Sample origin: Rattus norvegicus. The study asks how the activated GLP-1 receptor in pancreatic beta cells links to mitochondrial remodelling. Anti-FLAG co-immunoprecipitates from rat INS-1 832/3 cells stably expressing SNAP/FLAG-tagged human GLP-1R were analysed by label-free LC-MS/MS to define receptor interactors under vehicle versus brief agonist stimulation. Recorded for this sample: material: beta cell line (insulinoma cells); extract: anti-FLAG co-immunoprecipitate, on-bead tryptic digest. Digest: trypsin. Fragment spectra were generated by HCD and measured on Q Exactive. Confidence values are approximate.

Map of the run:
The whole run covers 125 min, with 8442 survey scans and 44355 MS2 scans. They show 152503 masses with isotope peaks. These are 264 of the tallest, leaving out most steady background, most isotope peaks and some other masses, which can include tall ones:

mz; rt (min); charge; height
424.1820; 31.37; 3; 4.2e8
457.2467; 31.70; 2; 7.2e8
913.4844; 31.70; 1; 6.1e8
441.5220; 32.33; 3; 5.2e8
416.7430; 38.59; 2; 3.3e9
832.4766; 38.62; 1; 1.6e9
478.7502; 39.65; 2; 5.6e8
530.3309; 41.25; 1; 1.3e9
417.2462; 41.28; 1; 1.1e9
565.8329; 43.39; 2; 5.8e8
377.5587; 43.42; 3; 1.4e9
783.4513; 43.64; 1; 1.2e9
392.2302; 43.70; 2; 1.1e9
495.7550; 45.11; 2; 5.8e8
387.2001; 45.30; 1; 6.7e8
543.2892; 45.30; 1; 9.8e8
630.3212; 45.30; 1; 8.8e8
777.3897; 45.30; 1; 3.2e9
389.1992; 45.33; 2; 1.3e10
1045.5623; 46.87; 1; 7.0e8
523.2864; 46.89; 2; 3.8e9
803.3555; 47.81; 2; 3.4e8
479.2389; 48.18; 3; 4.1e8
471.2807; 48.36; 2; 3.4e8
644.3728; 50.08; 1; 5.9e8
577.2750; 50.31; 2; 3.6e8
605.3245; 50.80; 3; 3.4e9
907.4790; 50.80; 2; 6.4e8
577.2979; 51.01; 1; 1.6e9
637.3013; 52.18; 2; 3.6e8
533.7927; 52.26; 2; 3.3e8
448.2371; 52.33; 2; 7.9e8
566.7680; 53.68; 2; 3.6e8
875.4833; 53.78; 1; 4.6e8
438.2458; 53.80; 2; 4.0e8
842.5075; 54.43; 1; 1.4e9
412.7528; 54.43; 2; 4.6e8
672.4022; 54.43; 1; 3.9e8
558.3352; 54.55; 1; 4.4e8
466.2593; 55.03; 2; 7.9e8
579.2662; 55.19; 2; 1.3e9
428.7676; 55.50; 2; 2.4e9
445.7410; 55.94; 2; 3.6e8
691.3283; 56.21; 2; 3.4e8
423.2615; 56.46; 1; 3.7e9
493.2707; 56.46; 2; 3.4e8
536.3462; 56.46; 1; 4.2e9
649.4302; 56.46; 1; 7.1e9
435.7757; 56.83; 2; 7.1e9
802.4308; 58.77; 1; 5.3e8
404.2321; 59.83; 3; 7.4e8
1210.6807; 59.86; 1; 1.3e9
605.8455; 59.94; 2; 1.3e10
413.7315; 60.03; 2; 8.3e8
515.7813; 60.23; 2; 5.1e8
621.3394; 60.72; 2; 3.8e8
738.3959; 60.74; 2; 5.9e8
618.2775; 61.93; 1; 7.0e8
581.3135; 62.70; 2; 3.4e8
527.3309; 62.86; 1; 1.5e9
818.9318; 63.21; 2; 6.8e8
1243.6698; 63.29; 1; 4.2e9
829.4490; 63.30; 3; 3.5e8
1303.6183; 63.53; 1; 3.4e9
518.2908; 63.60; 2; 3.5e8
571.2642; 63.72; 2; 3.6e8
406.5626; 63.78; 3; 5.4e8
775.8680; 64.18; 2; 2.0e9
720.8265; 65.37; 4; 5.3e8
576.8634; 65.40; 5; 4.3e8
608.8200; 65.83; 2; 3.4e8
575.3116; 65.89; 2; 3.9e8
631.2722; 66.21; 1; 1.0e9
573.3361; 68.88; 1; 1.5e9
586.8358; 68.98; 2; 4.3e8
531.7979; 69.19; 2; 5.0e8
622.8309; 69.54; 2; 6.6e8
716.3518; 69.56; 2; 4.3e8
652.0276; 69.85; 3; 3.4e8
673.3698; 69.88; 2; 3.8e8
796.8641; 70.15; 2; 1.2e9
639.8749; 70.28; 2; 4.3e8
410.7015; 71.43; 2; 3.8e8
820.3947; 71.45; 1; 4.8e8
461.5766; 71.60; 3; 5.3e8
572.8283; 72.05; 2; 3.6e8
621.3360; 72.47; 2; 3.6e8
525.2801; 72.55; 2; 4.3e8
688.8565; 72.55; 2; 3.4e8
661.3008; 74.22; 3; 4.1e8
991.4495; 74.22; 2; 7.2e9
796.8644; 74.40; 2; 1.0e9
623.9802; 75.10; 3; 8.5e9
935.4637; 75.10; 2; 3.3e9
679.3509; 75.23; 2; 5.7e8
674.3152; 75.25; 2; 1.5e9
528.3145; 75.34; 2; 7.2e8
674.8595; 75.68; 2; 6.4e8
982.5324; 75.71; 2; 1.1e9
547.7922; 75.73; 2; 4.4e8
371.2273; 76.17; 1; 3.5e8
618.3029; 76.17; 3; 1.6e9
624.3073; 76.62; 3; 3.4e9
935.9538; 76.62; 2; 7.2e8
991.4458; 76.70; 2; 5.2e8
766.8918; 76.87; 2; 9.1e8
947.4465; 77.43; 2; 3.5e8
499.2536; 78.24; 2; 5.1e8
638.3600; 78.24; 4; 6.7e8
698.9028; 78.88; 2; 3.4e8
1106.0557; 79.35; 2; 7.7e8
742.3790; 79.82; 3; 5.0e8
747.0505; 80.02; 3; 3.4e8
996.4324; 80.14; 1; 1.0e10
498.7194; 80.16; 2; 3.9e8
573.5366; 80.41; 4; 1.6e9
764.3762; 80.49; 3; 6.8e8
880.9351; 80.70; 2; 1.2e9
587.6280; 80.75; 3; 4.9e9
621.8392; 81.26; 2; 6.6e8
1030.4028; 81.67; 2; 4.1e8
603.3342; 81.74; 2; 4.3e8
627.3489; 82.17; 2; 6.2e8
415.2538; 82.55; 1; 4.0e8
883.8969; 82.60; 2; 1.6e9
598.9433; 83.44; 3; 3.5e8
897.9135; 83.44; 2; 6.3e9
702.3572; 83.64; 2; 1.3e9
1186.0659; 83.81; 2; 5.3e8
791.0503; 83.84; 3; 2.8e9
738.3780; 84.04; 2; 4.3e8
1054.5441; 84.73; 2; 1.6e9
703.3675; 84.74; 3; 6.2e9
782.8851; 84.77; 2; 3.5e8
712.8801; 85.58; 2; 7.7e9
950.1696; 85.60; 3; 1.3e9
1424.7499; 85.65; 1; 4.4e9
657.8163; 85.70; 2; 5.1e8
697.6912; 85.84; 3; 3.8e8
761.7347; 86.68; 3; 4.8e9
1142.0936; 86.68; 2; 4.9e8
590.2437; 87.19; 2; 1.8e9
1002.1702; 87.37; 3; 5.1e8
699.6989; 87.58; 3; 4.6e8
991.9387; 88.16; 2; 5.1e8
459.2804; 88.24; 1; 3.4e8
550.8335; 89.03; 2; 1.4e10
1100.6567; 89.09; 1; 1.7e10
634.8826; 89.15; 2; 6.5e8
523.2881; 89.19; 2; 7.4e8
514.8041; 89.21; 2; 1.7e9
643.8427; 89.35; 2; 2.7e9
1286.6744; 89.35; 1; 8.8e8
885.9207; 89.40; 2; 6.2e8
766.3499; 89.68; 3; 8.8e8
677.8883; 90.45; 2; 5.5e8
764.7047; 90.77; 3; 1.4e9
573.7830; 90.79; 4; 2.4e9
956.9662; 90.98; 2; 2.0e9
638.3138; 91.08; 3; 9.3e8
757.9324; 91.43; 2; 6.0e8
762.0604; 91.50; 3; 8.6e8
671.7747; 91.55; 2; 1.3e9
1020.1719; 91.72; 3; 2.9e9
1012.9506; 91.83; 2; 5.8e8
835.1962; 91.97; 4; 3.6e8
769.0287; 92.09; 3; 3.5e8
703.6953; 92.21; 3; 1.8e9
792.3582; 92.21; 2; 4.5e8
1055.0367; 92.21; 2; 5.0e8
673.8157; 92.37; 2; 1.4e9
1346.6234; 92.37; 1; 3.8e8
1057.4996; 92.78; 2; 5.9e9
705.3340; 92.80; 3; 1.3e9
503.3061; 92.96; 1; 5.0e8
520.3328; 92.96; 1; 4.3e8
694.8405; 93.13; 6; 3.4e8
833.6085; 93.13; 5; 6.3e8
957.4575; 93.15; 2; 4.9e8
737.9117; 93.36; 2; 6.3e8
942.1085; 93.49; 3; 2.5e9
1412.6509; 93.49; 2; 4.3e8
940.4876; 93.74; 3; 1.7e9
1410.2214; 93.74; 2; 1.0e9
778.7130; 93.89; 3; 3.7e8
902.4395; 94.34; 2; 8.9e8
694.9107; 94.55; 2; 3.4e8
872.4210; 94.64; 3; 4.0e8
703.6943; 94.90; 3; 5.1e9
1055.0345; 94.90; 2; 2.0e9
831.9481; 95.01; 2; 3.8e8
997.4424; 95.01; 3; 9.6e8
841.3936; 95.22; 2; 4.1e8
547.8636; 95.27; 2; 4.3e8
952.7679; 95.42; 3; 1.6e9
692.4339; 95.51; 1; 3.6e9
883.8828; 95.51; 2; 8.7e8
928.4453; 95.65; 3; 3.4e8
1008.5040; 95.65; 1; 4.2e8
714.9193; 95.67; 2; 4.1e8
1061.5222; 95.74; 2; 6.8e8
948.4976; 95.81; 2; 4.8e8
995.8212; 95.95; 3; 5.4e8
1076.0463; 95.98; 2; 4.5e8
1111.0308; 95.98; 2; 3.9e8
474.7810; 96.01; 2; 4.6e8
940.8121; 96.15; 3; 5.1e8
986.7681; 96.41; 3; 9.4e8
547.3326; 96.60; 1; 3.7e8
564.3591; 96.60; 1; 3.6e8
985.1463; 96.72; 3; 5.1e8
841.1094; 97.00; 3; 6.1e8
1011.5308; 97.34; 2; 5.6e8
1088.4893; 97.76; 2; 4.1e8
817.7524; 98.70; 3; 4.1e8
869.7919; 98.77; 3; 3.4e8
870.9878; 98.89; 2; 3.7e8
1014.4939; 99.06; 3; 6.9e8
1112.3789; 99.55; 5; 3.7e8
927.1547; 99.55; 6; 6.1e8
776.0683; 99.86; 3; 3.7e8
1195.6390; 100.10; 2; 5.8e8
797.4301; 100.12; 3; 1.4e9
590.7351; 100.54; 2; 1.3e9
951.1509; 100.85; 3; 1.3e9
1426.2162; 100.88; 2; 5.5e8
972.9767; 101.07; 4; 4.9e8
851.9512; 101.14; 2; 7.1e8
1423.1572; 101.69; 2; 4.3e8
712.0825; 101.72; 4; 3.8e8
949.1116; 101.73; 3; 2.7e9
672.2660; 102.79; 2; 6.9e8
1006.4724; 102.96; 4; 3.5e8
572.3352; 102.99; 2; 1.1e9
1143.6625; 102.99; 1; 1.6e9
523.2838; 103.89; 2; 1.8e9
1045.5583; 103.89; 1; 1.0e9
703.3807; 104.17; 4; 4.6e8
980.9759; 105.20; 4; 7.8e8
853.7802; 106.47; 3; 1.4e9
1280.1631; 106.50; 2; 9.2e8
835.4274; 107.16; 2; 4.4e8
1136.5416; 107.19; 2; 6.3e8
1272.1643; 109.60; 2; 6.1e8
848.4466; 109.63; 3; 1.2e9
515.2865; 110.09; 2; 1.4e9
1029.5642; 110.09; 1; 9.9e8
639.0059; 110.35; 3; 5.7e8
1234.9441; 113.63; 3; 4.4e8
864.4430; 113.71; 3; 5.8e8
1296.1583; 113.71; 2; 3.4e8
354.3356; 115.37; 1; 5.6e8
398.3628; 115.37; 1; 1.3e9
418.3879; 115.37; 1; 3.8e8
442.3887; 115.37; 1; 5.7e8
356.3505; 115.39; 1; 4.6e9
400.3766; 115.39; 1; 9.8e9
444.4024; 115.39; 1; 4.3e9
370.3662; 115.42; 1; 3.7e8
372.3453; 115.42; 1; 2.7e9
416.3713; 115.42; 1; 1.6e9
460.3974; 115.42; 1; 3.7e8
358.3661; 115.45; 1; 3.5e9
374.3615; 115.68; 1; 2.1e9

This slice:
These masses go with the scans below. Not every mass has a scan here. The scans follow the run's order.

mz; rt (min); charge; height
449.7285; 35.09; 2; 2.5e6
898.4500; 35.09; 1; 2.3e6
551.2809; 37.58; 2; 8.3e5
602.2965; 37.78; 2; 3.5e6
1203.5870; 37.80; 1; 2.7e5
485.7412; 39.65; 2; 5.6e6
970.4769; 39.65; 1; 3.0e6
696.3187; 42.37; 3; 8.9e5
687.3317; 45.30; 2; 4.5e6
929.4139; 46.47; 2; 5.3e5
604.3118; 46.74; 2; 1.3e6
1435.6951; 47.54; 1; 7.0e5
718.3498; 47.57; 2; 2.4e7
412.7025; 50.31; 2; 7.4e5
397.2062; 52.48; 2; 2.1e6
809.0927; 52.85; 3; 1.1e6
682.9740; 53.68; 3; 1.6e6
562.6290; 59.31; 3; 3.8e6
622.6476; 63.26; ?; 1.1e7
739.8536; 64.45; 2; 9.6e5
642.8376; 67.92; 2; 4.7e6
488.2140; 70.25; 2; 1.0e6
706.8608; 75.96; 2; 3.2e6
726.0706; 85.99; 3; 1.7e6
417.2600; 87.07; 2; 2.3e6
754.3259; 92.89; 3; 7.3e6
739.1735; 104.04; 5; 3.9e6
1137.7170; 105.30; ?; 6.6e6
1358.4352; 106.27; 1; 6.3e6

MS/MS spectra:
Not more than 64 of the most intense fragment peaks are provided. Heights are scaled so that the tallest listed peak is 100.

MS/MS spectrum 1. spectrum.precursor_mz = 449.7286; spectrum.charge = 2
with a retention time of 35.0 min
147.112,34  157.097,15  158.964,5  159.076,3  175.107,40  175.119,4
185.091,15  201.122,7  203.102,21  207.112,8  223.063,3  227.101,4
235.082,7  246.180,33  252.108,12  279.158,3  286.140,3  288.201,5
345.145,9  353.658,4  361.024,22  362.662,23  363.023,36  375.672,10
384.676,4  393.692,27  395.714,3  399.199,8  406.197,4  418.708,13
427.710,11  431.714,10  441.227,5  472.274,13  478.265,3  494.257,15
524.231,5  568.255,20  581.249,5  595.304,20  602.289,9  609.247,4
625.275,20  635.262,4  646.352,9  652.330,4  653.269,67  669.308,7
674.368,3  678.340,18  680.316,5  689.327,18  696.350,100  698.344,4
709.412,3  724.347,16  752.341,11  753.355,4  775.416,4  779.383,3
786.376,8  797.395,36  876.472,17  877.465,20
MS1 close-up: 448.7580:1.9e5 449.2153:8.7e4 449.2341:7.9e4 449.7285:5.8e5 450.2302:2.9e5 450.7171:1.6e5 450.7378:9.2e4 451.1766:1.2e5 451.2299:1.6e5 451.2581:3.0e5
Best hit: TTTTPEVK and a sodium ion in place of a proton (+21.982 Da), position not fixed by the fragments (90%)
Assignments: {"147.112": "y1", "175.107": "a2", "185.091": "b2-H2O", "203.102": "b2", "246.180": "y2", "286.140": "b3-H2O", "399.199": "y7^2", "494.257": "y4", "595.304": "y5", "625.275": "a6", "635.262": "b6-H2O", "653.269": "b6", "678.340": "y6-H2O", "696.350": "y6", "724.347": "a7", "752.341": "b7", "779.383": "y7-H2O", "797.395": "y7"}

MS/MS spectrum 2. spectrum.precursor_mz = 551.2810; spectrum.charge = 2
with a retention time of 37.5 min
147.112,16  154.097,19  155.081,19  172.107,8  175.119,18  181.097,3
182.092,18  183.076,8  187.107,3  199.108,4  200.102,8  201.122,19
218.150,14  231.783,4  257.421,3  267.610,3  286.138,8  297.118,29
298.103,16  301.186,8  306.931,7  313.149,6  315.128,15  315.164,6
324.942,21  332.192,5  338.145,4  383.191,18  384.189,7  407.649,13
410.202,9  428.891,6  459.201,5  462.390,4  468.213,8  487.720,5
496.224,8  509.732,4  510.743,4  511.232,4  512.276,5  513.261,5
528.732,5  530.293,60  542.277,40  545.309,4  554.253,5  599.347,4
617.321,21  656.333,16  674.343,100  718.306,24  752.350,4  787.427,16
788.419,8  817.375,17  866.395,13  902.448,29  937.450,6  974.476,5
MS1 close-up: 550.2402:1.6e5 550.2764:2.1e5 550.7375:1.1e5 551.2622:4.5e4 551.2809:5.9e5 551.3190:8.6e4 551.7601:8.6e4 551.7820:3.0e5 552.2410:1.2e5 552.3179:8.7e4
Best hit: QADIGSPTNAK (99%)
Assignments: {"147.112": "y1", "172.107": "a2", "181.097": "internal PT-H2O", "182.092": "b2-H2O", "183.076": "b2-NH3", "199.108": "internal PT", "200.102": "b2", "201.122": "y2-NH3", "218.150": "y2", "286.138": "internal DIG", "297.118": "b3-H2O", "298.103": "b3-NH3", "313.149": "internal PTN", "315.128": "b3", "315.164": "y3-NH3", "332.192": "y3", "410.202": "b4-H2O", "468.213": "b5-NH3", "512.276": "y5-H2O", "513.261": "y5-NH3", "530.293": "y5", "542.277": "prec-H2O^2", "554.253": "b6-H2O", "617.321": "y6", "656.333": "y7-H2O", "674.343": "y7", "752.350": "b8-H2O", "787.427": "y8", "866.395": "b9-H2O", "902.448": "y9"}

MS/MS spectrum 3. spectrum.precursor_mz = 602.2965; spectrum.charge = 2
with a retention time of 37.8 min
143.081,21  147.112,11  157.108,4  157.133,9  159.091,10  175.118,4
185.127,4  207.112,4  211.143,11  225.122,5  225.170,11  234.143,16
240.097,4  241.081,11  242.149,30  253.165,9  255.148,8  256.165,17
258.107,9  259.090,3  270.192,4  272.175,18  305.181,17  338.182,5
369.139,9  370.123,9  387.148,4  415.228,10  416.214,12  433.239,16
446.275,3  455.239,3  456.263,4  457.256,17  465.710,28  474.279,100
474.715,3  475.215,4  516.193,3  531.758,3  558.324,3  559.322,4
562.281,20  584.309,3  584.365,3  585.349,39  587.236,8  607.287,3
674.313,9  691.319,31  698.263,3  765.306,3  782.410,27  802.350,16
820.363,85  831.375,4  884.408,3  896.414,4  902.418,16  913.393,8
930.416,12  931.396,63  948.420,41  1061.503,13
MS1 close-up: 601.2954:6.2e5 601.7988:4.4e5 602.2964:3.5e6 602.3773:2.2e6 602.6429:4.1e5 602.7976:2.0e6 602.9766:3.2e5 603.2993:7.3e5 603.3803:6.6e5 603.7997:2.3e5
Best hit: AALQEEEQASK (99%)
Assignments: {"143.081": "b2", "147.112": "y1", "157.133": "internal AL-CO", "185.127": "internal AL", "234.143": "y2", "240.097": "internal QE-H2O", "241.081": "internal EE-H2O", "242.149": "internal LQ", "256.165": "b3", "258.107": "internal QE", "259.090": "internal EE", "305.181": "y3", "369.139": "internal QEE-H2O", "387.148": "internal QEE", "415.228": "y4-H2O", "416.214": "y4-NH3", "433.239": "y4", "465.710": "y8-H2O^2", "474.715": "y8^2", "475.215": "y8^2 13C", "516.193": "internal QEEE", "562.281": "y5", "691.319": "y6", "802.350": "y7-H2O", "820.363": "y7", "930.416": "y8-H2O", "931.396": "y8-NH3", "948.420": "y8", "1061.503": "y9"}

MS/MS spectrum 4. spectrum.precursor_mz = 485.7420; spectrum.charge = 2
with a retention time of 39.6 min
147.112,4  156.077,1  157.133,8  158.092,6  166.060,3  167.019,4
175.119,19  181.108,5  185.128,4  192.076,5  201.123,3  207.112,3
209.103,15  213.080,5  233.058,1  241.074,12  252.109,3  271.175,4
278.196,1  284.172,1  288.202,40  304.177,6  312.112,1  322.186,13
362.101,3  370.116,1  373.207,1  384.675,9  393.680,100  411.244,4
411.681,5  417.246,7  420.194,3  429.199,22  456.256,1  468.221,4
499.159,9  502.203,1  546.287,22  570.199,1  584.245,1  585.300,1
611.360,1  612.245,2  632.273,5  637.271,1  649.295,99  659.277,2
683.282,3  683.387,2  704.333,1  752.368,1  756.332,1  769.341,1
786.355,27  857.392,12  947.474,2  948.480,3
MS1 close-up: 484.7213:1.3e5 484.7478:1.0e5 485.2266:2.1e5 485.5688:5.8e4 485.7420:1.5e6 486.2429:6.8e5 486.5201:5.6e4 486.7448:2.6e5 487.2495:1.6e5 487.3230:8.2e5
Best hit: LAHCEELR (99%)
Assignments: {"157.133": "a2", "158.092": "y1-NH3", "175.119": "y1", "181.108": "internal AH-CO", "185.128": "b2", "209.103": "internal AH", "213.080": "internal HC-CO", "233.058": "internal CE", "241.074": "internal HC", "271.175": "y2-NH3", "288.202": "y2", "304.177": "b3-H2O", "312.112": "internal AHC", "322.186": "b3", "362.101": "internal CEE", "370.116": "internal HCE", "384.675": "y6-H2O^2", "393.680": "y6^2", "417.246": "y3", "420.194": "y7-H2O^2", "429.199": "y7^2", "499.159": "internal HCEE", "546.287": "y4", "632.273": "y5-NH3", "649.295": "y5", "683.282": "b6", "786.355": "y6", "857.392": "y7"}

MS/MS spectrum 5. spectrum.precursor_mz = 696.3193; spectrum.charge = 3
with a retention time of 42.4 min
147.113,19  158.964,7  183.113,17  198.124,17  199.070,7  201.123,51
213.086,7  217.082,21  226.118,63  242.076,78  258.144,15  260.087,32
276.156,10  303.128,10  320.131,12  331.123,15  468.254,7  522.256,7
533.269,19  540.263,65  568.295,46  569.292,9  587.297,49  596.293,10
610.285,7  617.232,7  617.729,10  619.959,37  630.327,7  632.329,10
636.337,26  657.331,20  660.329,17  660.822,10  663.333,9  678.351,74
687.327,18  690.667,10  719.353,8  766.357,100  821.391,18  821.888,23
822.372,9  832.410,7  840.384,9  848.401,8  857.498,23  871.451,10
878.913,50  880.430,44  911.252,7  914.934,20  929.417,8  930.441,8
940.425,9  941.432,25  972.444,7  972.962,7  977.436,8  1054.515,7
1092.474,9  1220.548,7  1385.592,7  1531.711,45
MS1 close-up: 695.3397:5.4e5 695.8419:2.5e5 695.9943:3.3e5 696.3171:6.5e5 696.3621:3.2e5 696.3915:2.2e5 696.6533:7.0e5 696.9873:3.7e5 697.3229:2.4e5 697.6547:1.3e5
Best hit: [Carbamyl]-TDAPQPDVKDEEGKEEEK (85%); alternatively something else (15%)
Assignments: {"147.113": "y1", "242.076": "b2-H2O", "258.144": "y2-H2O", "260.087": "b2", "276.156": "y2", "303.128": "a3", "331.123": "b3", "660.329": "y11^2", "719.353": "y6", "766.357": "y13^2", "821.391": "y14-H2O^2", "821.888": "y14-NH3^2", "848.401": "y7", "878.913": "y15^2", "977.436": "y8", "1092.474": "y9", "1220.548": "y10", "1531.711": "y13"}

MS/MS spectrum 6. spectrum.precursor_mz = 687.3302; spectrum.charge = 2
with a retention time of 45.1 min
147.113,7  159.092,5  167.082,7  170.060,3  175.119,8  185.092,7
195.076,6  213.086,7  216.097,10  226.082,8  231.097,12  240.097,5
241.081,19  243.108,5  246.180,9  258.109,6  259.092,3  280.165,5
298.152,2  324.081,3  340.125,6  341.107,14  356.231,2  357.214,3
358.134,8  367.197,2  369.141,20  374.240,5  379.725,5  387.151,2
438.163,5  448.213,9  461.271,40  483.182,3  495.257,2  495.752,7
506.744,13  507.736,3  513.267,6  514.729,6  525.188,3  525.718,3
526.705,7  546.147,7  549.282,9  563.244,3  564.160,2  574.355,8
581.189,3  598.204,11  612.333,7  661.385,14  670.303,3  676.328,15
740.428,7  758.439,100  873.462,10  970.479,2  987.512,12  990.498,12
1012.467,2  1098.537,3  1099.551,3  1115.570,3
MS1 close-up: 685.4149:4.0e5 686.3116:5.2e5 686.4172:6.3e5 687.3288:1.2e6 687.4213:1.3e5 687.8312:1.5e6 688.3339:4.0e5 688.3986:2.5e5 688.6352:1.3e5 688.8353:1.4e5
Best hit: EEQNDPSISQVK (99%)
Assignments: {"147.113": "y1", "167.082": "internal PS-H2O", "185.092": "internal PS", "213.086": "internal DP", "216.097": "internal SQ", "231.097": "a2", "240.097": "internal EQ-H2O", "241.081": "b2-H2O", "243.108": "internal QN", "246.180": "y2", "258.109": "internal EQ", "259.092": "b2", "356.231": "y3-H2O", "357.214": "y3-NH3", "358.134": "internal QND", "369.141": "b3-H2O", "374.240": "y3", "379.725": "y7^2", "387.151": "b3", "461.271": "y4", "483.182": "b4-H2O", "513.267": "internal PSISQ", "549.282": "y10-H2O^2", "574.355": "y5", "598.204": "b5-H2O", "612.333": "internal PSISQV", "661.385": "y6", "740.428": "y7-H2O", "758.439": "y7", "873.462": "y8", "970.479": "y9-NH3", "987.512": "y9", "1098.537": "y10-NH3", "1115.570": "y10"}

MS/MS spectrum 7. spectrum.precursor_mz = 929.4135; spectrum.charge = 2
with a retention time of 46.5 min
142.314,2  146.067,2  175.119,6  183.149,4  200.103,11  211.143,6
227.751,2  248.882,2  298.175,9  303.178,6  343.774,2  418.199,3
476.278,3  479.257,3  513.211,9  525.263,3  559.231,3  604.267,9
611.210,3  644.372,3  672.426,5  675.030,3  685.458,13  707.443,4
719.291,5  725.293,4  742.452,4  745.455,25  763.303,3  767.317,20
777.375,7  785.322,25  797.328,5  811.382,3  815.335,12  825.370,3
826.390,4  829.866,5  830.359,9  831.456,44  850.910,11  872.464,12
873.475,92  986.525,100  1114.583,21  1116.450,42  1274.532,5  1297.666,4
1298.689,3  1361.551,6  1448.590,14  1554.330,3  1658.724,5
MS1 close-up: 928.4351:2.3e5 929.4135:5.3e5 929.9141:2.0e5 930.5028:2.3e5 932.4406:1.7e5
Best hit: AQPLSSGTPGQDDGEDAGR (99%)
Assignments: {"175.119": "y1", "200.103": "b2", "303.178": "y3", "418.199": "y4", "479.257": "b5-H2O", "604.267": "y6", "719.291": "y7", "829.866": "y17^2", "1116.450": "y11", "1274.532": "y13", "1361.551": "y14", "1448.590": "y15", "1658.724": "y17"}

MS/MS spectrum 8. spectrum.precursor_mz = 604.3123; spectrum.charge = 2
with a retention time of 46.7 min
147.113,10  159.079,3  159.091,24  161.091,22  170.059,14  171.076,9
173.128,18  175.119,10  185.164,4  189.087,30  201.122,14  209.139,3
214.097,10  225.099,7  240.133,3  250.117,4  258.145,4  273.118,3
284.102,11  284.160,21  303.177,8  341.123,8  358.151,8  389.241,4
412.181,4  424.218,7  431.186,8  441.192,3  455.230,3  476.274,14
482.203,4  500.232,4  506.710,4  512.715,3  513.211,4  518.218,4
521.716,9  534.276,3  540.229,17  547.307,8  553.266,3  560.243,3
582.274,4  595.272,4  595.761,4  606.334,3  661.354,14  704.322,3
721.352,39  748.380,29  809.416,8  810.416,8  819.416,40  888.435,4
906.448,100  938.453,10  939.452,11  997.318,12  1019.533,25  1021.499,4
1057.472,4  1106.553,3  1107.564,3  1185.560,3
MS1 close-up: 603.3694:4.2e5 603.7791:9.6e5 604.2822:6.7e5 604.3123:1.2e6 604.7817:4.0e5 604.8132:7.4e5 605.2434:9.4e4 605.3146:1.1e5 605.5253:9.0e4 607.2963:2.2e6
Best hit: TSLSASNASLEK (99%)
Assignments: {"147.113": "y1", "161.091": "a2", "171.076": "b2-H2O", "173.128": "internal SL-CO", "189.087": "b2", "201.122": "internal SL", "258.145": "y2-H2O", "273.118": "internal ASN", "284.160": "b3-H2O", "389.241": "y3", "476.274": "y4", "547.307": "y5", "661.354": "y6", "748.380": "y7", "819.416": "y8", "888.435": "y9-H2O", "906.448": "y9", "1019.533": "y10", "1106.553": "y11", "1107.564": "y11 13C"}

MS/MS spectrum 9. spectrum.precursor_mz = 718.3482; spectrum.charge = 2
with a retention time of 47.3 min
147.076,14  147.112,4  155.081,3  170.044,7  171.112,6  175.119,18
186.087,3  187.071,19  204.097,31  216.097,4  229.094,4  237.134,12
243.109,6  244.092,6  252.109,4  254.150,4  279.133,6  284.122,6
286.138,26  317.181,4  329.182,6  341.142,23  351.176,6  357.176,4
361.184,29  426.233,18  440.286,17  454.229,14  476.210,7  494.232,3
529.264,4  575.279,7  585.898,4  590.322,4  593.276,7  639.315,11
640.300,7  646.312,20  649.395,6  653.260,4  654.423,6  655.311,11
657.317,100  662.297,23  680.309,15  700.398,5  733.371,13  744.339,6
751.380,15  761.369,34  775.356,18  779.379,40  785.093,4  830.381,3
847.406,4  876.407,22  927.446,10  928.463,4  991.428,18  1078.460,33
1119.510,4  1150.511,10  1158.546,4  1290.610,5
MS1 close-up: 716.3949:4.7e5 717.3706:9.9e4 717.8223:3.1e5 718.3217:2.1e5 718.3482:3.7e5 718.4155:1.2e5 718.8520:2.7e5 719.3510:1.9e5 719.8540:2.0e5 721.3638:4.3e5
Best hit: VHNQNSVPGEGLGQ (99%)
Assignments: {"147.076": "y1", "155.081": "internal PG", "171.112": "internal GL", "186.087": "y2-H2O", "187.071": "y2-NH3", "204.097": "y2", "237.134": "b2", "243.109": "internal NQ", "244.092": "internal GEG", "252.109": "internal HN", "254.150": "internal VPG", "284.122": "internal PGE", "317.181": "y3", "341.142": "internal PGEG", "351.176": "b3", "357.176": "y4-NH3", "454.229": "internal PGEGL", "593.276": "b5", "657.317": "y7", "662.297": "b6-H2O", "680.309": "b6", "751.380": "a7", "761.369": "b7-H2O", "779.379": "b7", "1119.510": "b11"}

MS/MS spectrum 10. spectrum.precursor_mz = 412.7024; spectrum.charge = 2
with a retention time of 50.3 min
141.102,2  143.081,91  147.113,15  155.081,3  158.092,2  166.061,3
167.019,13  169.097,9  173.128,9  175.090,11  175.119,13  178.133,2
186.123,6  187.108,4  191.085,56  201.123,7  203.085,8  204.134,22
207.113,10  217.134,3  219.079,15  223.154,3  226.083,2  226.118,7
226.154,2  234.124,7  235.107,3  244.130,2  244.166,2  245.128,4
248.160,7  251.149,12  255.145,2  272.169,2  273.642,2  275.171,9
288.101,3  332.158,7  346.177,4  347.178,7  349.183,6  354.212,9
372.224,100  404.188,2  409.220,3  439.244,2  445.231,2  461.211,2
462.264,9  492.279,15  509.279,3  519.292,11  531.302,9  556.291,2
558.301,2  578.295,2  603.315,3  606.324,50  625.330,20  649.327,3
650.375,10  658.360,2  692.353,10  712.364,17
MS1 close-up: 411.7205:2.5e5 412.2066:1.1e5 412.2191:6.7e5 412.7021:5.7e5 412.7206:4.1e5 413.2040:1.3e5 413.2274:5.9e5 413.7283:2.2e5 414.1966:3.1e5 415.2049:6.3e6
Best hit: SMSFPAGK (99%)
Assignments: {"141.102": "internal PA-CO", "147.113": "y1", "169.097": "internal PA", "186.123": "y2-H2O", "187.108": "y2-NH3", "191.085": "a2", "204.134": "y2", "207.113": "internal SF-CO", "217.134": "internal FP-CO", "219.079": "b2", "226.118": "internal PAG", "235.107": "internal SF", "245.128": "internal FP", "275.171": "y3", "288.101": "b3-H2O", "332.158": "internal SFP", "354.212": "y4-H2O", "372.224": "y4", "404.188": "prec-NH3^2", "519.292": "y5", "606.324": "y6"}

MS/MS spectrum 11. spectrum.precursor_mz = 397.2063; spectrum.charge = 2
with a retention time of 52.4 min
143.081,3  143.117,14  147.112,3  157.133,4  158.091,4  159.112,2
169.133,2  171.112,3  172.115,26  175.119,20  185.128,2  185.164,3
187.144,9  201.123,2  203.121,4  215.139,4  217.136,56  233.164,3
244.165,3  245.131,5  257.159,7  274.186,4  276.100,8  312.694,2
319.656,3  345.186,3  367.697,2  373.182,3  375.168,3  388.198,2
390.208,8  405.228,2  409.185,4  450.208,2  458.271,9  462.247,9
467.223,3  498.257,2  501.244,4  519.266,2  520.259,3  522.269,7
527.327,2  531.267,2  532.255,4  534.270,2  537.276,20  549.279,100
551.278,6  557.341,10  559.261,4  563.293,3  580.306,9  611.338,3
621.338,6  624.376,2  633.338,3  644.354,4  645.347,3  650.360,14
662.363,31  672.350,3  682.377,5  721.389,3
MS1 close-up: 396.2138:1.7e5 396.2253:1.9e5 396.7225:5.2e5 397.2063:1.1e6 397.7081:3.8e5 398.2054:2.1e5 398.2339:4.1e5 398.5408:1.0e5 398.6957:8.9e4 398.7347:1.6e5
Best hit: MLSGMVR (99%)
Assignments: {"158.091": "y1-NH3", "175.119": "y1", "201.123": "internal LS", "217.136": "a2", "245.131": "b2", "257.159": "y2-NH3", "274.186": "y2", "276.100": "internal SGM", "375.168": "internal SGMV", "388.198": "prec-H2O^2", "405.228": "y3", "462.247": "y4", "531.267": "y5-H2O", "532.255": "y5-NH3", "549.279": "y5", "644.354": "y6-H2O", "662.363": "y6"}

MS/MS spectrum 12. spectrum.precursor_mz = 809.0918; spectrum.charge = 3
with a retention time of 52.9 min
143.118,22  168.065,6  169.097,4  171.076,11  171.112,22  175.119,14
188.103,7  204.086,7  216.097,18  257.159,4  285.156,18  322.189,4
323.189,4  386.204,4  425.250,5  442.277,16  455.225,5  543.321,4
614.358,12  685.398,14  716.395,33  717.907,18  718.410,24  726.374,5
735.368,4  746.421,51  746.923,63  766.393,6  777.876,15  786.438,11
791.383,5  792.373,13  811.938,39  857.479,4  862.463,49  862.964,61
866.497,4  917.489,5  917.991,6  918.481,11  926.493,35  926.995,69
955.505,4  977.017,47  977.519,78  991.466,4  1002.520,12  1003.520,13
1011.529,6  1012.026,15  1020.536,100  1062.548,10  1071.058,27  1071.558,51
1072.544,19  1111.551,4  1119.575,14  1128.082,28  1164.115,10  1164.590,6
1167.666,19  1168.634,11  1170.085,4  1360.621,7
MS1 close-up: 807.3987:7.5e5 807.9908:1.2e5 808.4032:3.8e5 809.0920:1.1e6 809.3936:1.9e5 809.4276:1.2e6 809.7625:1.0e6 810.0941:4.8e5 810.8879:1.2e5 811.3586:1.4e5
Best hit: VANTSTQTMGPR[Methyl]PAAAATAATPAVR (80%); alternatively something else (20%)
Assignments: {"143.118": "a2", "169.097": "internal PA", "171.112": "b2", "175.119": "y1", "188.103": "internal NT-CO", "216.097": "internal NT", "257.159": "a3", "285.156": "b3", "386.204": "b4", "425.250": "y4-NH3", "442.277": "y4", "455.225": "b5-H2O", "543.321": "y5", "614.358": "y6", "685.398": "y7", "717.907": "y15^2", "718.410": "y15^2 13C", "746.421": "y16^2", "746.923": "y16^2 13C", "786.438": "y8", "811.938": "y17^2", "857.479": "y9", "862.463": "y18^2", "862.964": "y18^2 13C", "917.489": "y19-H2O^2", "917.991": "y19-NH3^2", "926.493": "y19^2", "926.995": "y19^2 13C", "977.017": "y20^2", "977.519": "y20^2 13C", "991.466": "b10", "1011.529": "y21-H2O^2", "1012.026": "y21-NH3^2", "1020.536": "y21^2", "1062.548": "y22-NH3^2", "1071.058": "y22^2", "1071.558": "y22^2 13C", "1119.575": "y23-NH3^2", "1128.082": "y23^2"}

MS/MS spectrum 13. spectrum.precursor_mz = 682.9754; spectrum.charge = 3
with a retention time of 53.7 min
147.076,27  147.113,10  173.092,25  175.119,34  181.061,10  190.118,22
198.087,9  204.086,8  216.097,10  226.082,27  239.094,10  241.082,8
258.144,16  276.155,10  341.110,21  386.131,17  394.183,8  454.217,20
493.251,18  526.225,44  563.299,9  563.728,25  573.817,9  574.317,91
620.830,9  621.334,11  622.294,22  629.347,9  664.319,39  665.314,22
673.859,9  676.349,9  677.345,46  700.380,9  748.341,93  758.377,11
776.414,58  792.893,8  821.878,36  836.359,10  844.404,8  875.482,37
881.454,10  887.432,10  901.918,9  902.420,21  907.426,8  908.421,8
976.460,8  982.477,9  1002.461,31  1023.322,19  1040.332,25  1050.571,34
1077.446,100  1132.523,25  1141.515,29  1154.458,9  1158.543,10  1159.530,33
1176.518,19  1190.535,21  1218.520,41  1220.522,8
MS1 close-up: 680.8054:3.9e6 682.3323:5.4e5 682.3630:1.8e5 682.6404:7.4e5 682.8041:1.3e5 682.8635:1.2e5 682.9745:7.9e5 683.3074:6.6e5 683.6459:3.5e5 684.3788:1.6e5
Best hit: ENDCSEQHDLVVNTSVEK with an M+1 precursor (99%)
Assignments: {"147.113": "y1", "216.097": "a2", "226.082": "b2-H2O", "258.144": "y2-H2O", "276.155": "y2", "341.110": "b3-H2O", "563.299": "y5", "620.830": "y11^2", "621.334": "y11^2 13C", "676.349": "y12-NH3^2", "677.345": "y6", "776.414": "y7", "792.893": "y14^2", "844.404": "y15^2", "875.482": "y8", "901.918": "y16^2", "902.420": "y16^2 13C", "1040.332": "b9-H2O"}

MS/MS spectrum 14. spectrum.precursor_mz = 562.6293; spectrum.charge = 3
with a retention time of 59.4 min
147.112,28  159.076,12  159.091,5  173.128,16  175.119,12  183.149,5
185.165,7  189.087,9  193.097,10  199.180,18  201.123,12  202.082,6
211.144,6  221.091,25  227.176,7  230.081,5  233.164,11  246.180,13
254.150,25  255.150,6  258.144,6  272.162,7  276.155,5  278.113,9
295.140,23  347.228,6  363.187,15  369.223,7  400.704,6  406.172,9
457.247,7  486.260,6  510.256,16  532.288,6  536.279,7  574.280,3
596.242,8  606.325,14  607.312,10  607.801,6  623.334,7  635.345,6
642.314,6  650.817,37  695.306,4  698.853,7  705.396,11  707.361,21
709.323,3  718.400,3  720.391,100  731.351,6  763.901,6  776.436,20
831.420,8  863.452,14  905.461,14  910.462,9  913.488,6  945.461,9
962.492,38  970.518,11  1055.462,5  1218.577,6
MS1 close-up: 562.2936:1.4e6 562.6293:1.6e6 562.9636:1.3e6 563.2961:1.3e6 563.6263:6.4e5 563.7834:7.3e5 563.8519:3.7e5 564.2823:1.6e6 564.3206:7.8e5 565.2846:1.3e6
Best hit: ASLLSNEGHAVTMQVK with an M+1 precursor (99%)
Assignments: {"147.112": "y1", "159.076": "b2", "246.180": "y2", "254.150": "b3-H2O", "272.162": "b3", "457.247": "y8^2", "606.325": "y5", "607.312": "y11^2", "642.314": "y12-NH3^2", "650.817": "y12^2", "698.853": "y13-NH3^2", "705.396": "y6", "707.361": "y13^2", "763.901": "y14^2", "776.436": "y7", "913.488": "y8", "970.518": "y9"}

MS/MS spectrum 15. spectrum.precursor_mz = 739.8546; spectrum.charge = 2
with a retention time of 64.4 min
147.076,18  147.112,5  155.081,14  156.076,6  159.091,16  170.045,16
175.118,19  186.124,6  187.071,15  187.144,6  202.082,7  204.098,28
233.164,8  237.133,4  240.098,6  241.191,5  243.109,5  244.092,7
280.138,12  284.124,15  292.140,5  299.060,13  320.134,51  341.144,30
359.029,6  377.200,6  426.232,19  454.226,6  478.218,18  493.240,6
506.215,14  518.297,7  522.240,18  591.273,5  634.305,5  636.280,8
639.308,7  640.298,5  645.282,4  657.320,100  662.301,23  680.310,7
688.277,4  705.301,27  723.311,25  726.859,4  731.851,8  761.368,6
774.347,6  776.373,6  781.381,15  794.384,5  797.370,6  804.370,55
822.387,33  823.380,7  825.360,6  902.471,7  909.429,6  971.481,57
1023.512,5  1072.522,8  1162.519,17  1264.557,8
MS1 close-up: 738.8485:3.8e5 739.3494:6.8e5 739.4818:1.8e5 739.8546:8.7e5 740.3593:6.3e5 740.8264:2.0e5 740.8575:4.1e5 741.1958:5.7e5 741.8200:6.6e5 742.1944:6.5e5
Compared with scan 9, this peptide measures about 43.01 Da heavier. Shared peaks include scan 9's y1, y2 and y7. Shifted by that mass: that scan's b5 to 636.280, b6 to 723.311, b7 to 822.387, b11 to 1162.519.
Best hit: [Carbamyl]-VHNQNSVPGEGLGQ (85%); alternatively something else (15%)
Assignments: {"147.076": "y1", "155.081": "internal PG", "187.071": "y2-NH3", "202.082": "internal NS", "204.098": "y2", "243.109": "internal NQ", "244.092": "internal GEG", "280.138": "b2", "284.124": "internal PGE", "341.144": "internal PGEG", "454.226": "internal PGEGL", "522.240": "b4", "636.280": "b5", "639.308": "y7-H2O", "640.298": "y7-NH3", "657.320": "y7", "705.301": "b6-H2O", "723.311": "b6", "794.384": "a7", "804.370": "b7-H2O", "822.387": "b7", "1162.519": "b11"}

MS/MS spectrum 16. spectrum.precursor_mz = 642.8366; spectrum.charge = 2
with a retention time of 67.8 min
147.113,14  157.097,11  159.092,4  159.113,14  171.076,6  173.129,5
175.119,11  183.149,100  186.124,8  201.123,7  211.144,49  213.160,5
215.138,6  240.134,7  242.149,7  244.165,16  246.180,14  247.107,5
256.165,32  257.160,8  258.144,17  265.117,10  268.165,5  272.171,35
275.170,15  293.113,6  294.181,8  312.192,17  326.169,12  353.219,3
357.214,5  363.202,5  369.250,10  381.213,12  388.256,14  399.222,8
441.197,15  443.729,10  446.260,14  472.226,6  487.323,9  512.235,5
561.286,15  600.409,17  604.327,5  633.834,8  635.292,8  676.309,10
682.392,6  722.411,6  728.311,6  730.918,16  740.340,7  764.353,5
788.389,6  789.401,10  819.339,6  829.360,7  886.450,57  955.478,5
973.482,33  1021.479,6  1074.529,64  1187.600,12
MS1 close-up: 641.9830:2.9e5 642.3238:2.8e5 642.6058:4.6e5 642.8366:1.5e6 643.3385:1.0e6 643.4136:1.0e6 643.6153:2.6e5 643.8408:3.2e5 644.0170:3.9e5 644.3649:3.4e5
Best hit: PLTSPLDDAEVK (99%)
Assignments: {"147.113": "y1", "183.149": "a2", "211.144": "b2", "215.138": "internal LT", "246.180": "y2", "294.181": "b3-H2O", "312.192": "b3", "326.169": "internal PLD", "357.214": "y3-H2O", "381.213": "b4-H2O", "399.222": "b4", "441.197": "internal PLDD", "443.729": "y8^2", "446.260": "y4", "512.235": "internal PLDDA", "561.286": "y5", "633.834": "prec-H2O^2", "676.309": "y6", "789.401": "y7", "886.450": "y8", "955.478": "y9-H2O", "973.482": "y9", "1021.479": "b10-H2O", "1074.529": "y10"}

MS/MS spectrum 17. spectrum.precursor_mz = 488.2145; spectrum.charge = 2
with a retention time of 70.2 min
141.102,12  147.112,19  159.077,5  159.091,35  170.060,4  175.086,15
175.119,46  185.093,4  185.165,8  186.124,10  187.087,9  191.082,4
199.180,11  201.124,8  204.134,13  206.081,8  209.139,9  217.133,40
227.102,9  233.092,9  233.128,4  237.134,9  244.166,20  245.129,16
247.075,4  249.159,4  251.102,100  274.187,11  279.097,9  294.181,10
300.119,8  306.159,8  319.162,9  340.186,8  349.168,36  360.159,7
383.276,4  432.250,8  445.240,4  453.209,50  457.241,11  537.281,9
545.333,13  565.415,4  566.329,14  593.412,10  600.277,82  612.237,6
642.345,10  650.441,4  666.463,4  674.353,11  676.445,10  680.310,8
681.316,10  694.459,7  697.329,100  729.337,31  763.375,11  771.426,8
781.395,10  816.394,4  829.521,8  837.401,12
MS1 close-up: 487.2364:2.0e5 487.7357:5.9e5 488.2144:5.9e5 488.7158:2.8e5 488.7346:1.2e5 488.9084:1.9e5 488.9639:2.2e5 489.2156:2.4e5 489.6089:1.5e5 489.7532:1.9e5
Best hit: DYPFYDR (85%); alternatively something else (15%)
Assignments: {"175.119": "y1", "217.133": "internal PF-CO", "245.129": "internal PF", "251.102": "a2", "279.097": "b2", "349.168": "y5^2", "453.209": "y3", "600.277": "y4", "680.310": "y5-NH3", "697.329": "y5"}

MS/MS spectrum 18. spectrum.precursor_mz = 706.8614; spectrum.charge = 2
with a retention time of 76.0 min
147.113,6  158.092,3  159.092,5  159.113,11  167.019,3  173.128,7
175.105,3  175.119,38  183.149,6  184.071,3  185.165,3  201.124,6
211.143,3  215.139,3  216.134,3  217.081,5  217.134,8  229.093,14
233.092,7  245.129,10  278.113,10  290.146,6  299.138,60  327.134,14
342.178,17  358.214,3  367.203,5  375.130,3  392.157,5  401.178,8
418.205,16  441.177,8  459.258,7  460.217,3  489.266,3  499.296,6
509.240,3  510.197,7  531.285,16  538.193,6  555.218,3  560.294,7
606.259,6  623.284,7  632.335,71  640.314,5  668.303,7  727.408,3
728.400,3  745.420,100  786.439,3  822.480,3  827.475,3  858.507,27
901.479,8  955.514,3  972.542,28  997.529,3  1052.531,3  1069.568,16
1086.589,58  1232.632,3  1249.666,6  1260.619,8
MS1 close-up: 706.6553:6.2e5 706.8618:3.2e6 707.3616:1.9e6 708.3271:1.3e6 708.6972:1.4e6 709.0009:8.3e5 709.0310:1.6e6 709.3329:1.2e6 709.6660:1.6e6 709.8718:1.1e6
Best hit: YYNNLLTIQDR (99%)
Assignments: {"158.092": "y1-NH3", "175.119": "y1", "215.139": "internal LT", "229.093": "internal NN", "278.113": "internal YN", "290.146": "y2", "299.138": "a2", "327.134": "b2", "342.178": "internal NNL", "392.157": "internal YNN", "401.178": "y3-NH3", "418.205": "y3", "441.177": "b3", "531.285": "y4", "538.193": "b4-NH3", "555.218": "b4", "632.335": "y5", "668.303": "b5", "727.408": "y6-H2O", "728.400": "y6-NH3", "745.420": "y6", "858.507": "y7", "955.514": "y8-NH3", "972.542": "y8", "1069.568": "y9-NH3", "1086.589": "y9", "1232.632": "y10-NH3"}

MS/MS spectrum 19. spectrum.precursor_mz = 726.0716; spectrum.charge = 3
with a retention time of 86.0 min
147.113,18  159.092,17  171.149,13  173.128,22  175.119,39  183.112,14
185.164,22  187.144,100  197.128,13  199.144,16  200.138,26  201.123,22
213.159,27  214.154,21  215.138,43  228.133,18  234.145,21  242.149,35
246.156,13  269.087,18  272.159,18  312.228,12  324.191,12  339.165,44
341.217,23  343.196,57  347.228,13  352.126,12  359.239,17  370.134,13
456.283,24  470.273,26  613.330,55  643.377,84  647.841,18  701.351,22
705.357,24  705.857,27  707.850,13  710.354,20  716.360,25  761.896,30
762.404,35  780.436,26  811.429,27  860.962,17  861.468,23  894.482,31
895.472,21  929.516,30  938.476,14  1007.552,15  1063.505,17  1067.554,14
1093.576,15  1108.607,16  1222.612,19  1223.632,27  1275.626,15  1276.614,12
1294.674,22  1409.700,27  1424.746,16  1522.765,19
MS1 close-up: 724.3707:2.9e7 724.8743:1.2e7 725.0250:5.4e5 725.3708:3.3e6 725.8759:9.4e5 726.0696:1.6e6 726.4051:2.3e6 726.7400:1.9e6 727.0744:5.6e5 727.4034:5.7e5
Best hit: TLQLVVLDADTINHPAQLSK (99%)
Assignments: {"147.113": "y1", "171.149": "internal VV-CO", "173.128": "internal LS-CO", "183.112": "internal LS-H2O", "185.164": "internal LV-CO", "187.144": "a2", "197.128": "b2-H2O", "199.144": "internal VV", "200.138": "internal IN-CO", "201.123": "internal LS", "213.159": "internal LV", "214.154": "internal LQ-CO", "215.138": "b2", "228.133": "internal IN", "234.145": "y2", "242.149": "internal LQ", "312.228": "internal LVV", "341.217": "internal QLV", "343.196": "b3", "347.228": "y3", "456.283": "b4", "643.377": "y6", "647.841": "y12^2", "705.357": "y13^2", "705.857": "y13^2 13C", "761.896": "y14^2", "762.404": "y14^2 13C", "780.436": "y7", "811.429": "y15^2", "860.962": "y16^2", "861.468": "y16^2 13C", "894.482": "y8", "1007.552": "y9", "1108.607": "y10", "1223.632": "y11", "1294.674": "y12", "1409.700": "y13", "1522.765": "y14"}

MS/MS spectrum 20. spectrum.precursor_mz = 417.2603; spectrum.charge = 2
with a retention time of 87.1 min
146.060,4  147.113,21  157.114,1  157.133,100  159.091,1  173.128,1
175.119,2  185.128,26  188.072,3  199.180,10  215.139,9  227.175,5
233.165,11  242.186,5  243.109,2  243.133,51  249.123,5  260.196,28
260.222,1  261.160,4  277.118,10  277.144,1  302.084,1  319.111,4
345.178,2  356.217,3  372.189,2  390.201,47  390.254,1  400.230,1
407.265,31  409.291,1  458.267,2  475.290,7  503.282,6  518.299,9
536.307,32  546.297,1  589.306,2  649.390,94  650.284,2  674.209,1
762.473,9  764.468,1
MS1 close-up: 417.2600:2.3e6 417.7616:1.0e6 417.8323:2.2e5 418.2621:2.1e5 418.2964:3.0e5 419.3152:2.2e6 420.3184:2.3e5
Best hit: AILLFEK (70%); alternatively ALLLFEK (5%); alternatively ALIIFEK (5%); alternatively something else (20%)
Leucine and isoleucine cannot be told apart here.
Assignments under the best match: {"147.113": "y1", "157.133": "a2", "185.128": "b2", "199.180": "internal IL-CO", "227.175": "internal IL", "233.165": "internal LF-CO", "249.123": "internal FE-CO", "261.160": "internal LF", "277.118": "internal FE", "372.189": "internal LFE-H2O", "390.201": "internal LFE", "503.282": "internal LLFE", "518.299": "y4-H2O", "536.307": "y4", "649.390": "y5", "762.473": "y6"}

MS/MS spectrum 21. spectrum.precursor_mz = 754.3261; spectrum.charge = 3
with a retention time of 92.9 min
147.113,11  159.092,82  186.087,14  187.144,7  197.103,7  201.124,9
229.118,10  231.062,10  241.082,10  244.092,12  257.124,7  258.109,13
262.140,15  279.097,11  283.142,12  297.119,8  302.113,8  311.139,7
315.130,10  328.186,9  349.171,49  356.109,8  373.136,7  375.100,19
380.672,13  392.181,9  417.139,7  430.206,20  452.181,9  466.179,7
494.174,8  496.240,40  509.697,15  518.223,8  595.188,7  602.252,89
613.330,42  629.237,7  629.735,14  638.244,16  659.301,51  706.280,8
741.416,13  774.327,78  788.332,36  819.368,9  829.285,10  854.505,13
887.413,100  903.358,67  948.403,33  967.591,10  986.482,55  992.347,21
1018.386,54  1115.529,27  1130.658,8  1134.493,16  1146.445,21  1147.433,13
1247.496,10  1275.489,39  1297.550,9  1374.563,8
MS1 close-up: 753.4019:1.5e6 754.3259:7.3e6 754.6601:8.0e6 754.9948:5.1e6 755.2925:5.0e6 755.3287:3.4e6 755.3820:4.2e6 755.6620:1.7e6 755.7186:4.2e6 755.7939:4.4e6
Best hit: GRTDGDWDDQEVLDYFSDK (99%)
Assignments: {"147.113": "y1", "159.092": "imm. W", "197.103": "b2-NH3", "201.124": "internal EV-CO", "229.118": "internal EV", "231.062": "internal DD", "244.092": "internal DQ", "258.109": "internal QE", "262.140": "y2", "279.097": "internal DY", "283.142": "internal YF-CO", "302.113": "internal DW", "311.139": "internal YF", "328.186": "internal VLD", "349.171": "y3", "373.136": "internal DQE", "392.181": "internal LDY", "417.139": "internal DWD", "430.206": "b4", "452.181": "b8^2", "496.240": "y4", "509.697": "b9^2", "602.252": "b6", "629.237": "b11-H2O^2", "629.735": "b11-NH3^2", "638.244": "b11^2", "659.301": "y5", "774.327": "y6", "788.332": "b7", "887.413": "y7", "903.358": "b8", "986.482": "y8", "1018.386": "b9", "1115.529": "y9", "1146.445": "b10", "1247.496": "a11", "1275.489": "b11", "1374.563": "b12"}

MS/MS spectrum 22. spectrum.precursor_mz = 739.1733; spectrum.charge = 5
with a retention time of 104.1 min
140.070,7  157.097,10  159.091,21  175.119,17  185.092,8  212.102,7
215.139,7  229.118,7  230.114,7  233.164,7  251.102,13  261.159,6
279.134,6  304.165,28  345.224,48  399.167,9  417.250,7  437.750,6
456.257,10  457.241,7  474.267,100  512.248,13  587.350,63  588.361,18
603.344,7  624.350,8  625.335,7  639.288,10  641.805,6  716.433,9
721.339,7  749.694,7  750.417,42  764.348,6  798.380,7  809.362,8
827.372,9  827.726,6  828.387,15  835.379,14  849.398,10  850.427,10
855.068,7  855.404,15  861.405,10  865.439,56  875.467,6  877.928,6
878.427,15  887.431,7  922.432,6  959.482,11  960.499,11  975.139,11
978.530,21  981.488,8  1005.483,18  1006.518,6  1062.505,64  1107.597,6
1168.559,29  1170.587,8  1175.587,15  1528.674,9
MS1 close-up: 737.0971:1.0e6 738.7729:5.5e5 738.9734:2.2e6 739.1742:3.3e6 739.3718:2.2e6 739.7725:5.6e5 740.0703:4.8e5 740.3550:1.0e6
Best hit: QTWLLLHMYDEDKVPEQHFSTLLDYLEGLR with an M+2 precursor (90%)
Assignments: {"159.091": "imm. W", "175.119": "y1", "212.102": "b2-H2O", "215.139": "internal TL", "229.118": "internal LD", "230.114": "b2", "345.224": "y3", "399.167": "b3-NH3", "437.750": "b7-H2O^2", "456.257": "y4-H2O", "457.241": "y4-NH3", "474.267": "y4", "512.248": "b4-NH3", "587.350": "y5", "624.350": "b5-H2O", "625.335": "b5-NH3", "639.288": "internal PEQHF", "750.417": "y6", "764.348": "b12-H2O^2", "865.439": "y7", "875.467": "b7-NH3", "877.928": "b14-H2O^2", "878.427": "b14-NH3^2", "959.482": "y16^2", "978.530": "y8", "1006.518": "b8-NH3", "1528.674": "b12-NH3"}

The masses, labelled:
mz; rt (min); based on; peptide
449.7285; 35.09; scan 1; TTTTPEVK plus a sodium ion in place of a proton (+21.982 Da), site not determined
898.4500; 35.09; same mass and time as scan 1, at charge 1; TTTTPEVK plus a sodium ion in place of a proton (+21.982 Da), site not determined
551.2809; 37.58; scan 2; QADIGSPTNAK
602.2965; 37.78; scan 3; AALQEEEQASK
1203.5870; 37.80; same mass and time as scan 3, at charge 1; AALQEEEQASK
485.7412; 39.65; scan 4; LAHCEELR
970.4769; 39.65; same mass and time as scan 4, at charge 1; LAHCEELR
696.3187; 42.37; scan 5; [Carbamyl]-TDAPQPDVKDEEGKEEEK
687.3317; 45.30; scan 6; EEQNDPSISQVK
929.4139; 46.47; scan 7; AQPLSSGTPGQDDGEDAGR
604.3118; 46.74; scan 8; TSLSASNASLEK
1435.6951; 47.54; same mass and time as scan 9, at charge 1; VHNQNSVPGEGLGQ
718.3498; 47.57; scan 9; VHNQNSVPGEGLGQ
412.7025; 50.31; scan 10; SMSFPAGK
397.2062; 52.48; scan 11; MLSGMVR
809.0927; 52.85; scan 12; VANTSTQTMGPR[Methyl]PAAAATAATPAVR (uncertain)
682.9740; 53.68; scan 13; ENDCSEQHDLVVNTSVEK with an M+1 precursor
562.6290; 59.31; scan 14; ASLLSNEGHAVTMQVK with an M+1 precursor
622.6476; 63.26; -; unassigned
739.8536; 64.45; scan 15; [Carbamyl]-VHNQNSVPGEGLGQ
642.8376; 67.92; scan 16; PLTSPLDDAEVK
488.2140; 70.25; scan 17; DYPFYDR
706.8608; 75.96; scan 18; YYNNLLTIQDR
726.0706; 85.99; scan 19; TLQLVVLDADTINHPAQLSK
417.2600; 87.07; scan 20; AILLFEK (I or L uncertain)
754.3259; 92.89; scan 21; GRTDGDWDDQEVLDYFSDK
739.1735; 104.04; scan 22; QTWLLLHMYDEDKVPEQHFSTLLDYLEGLR with an M+2 precursor
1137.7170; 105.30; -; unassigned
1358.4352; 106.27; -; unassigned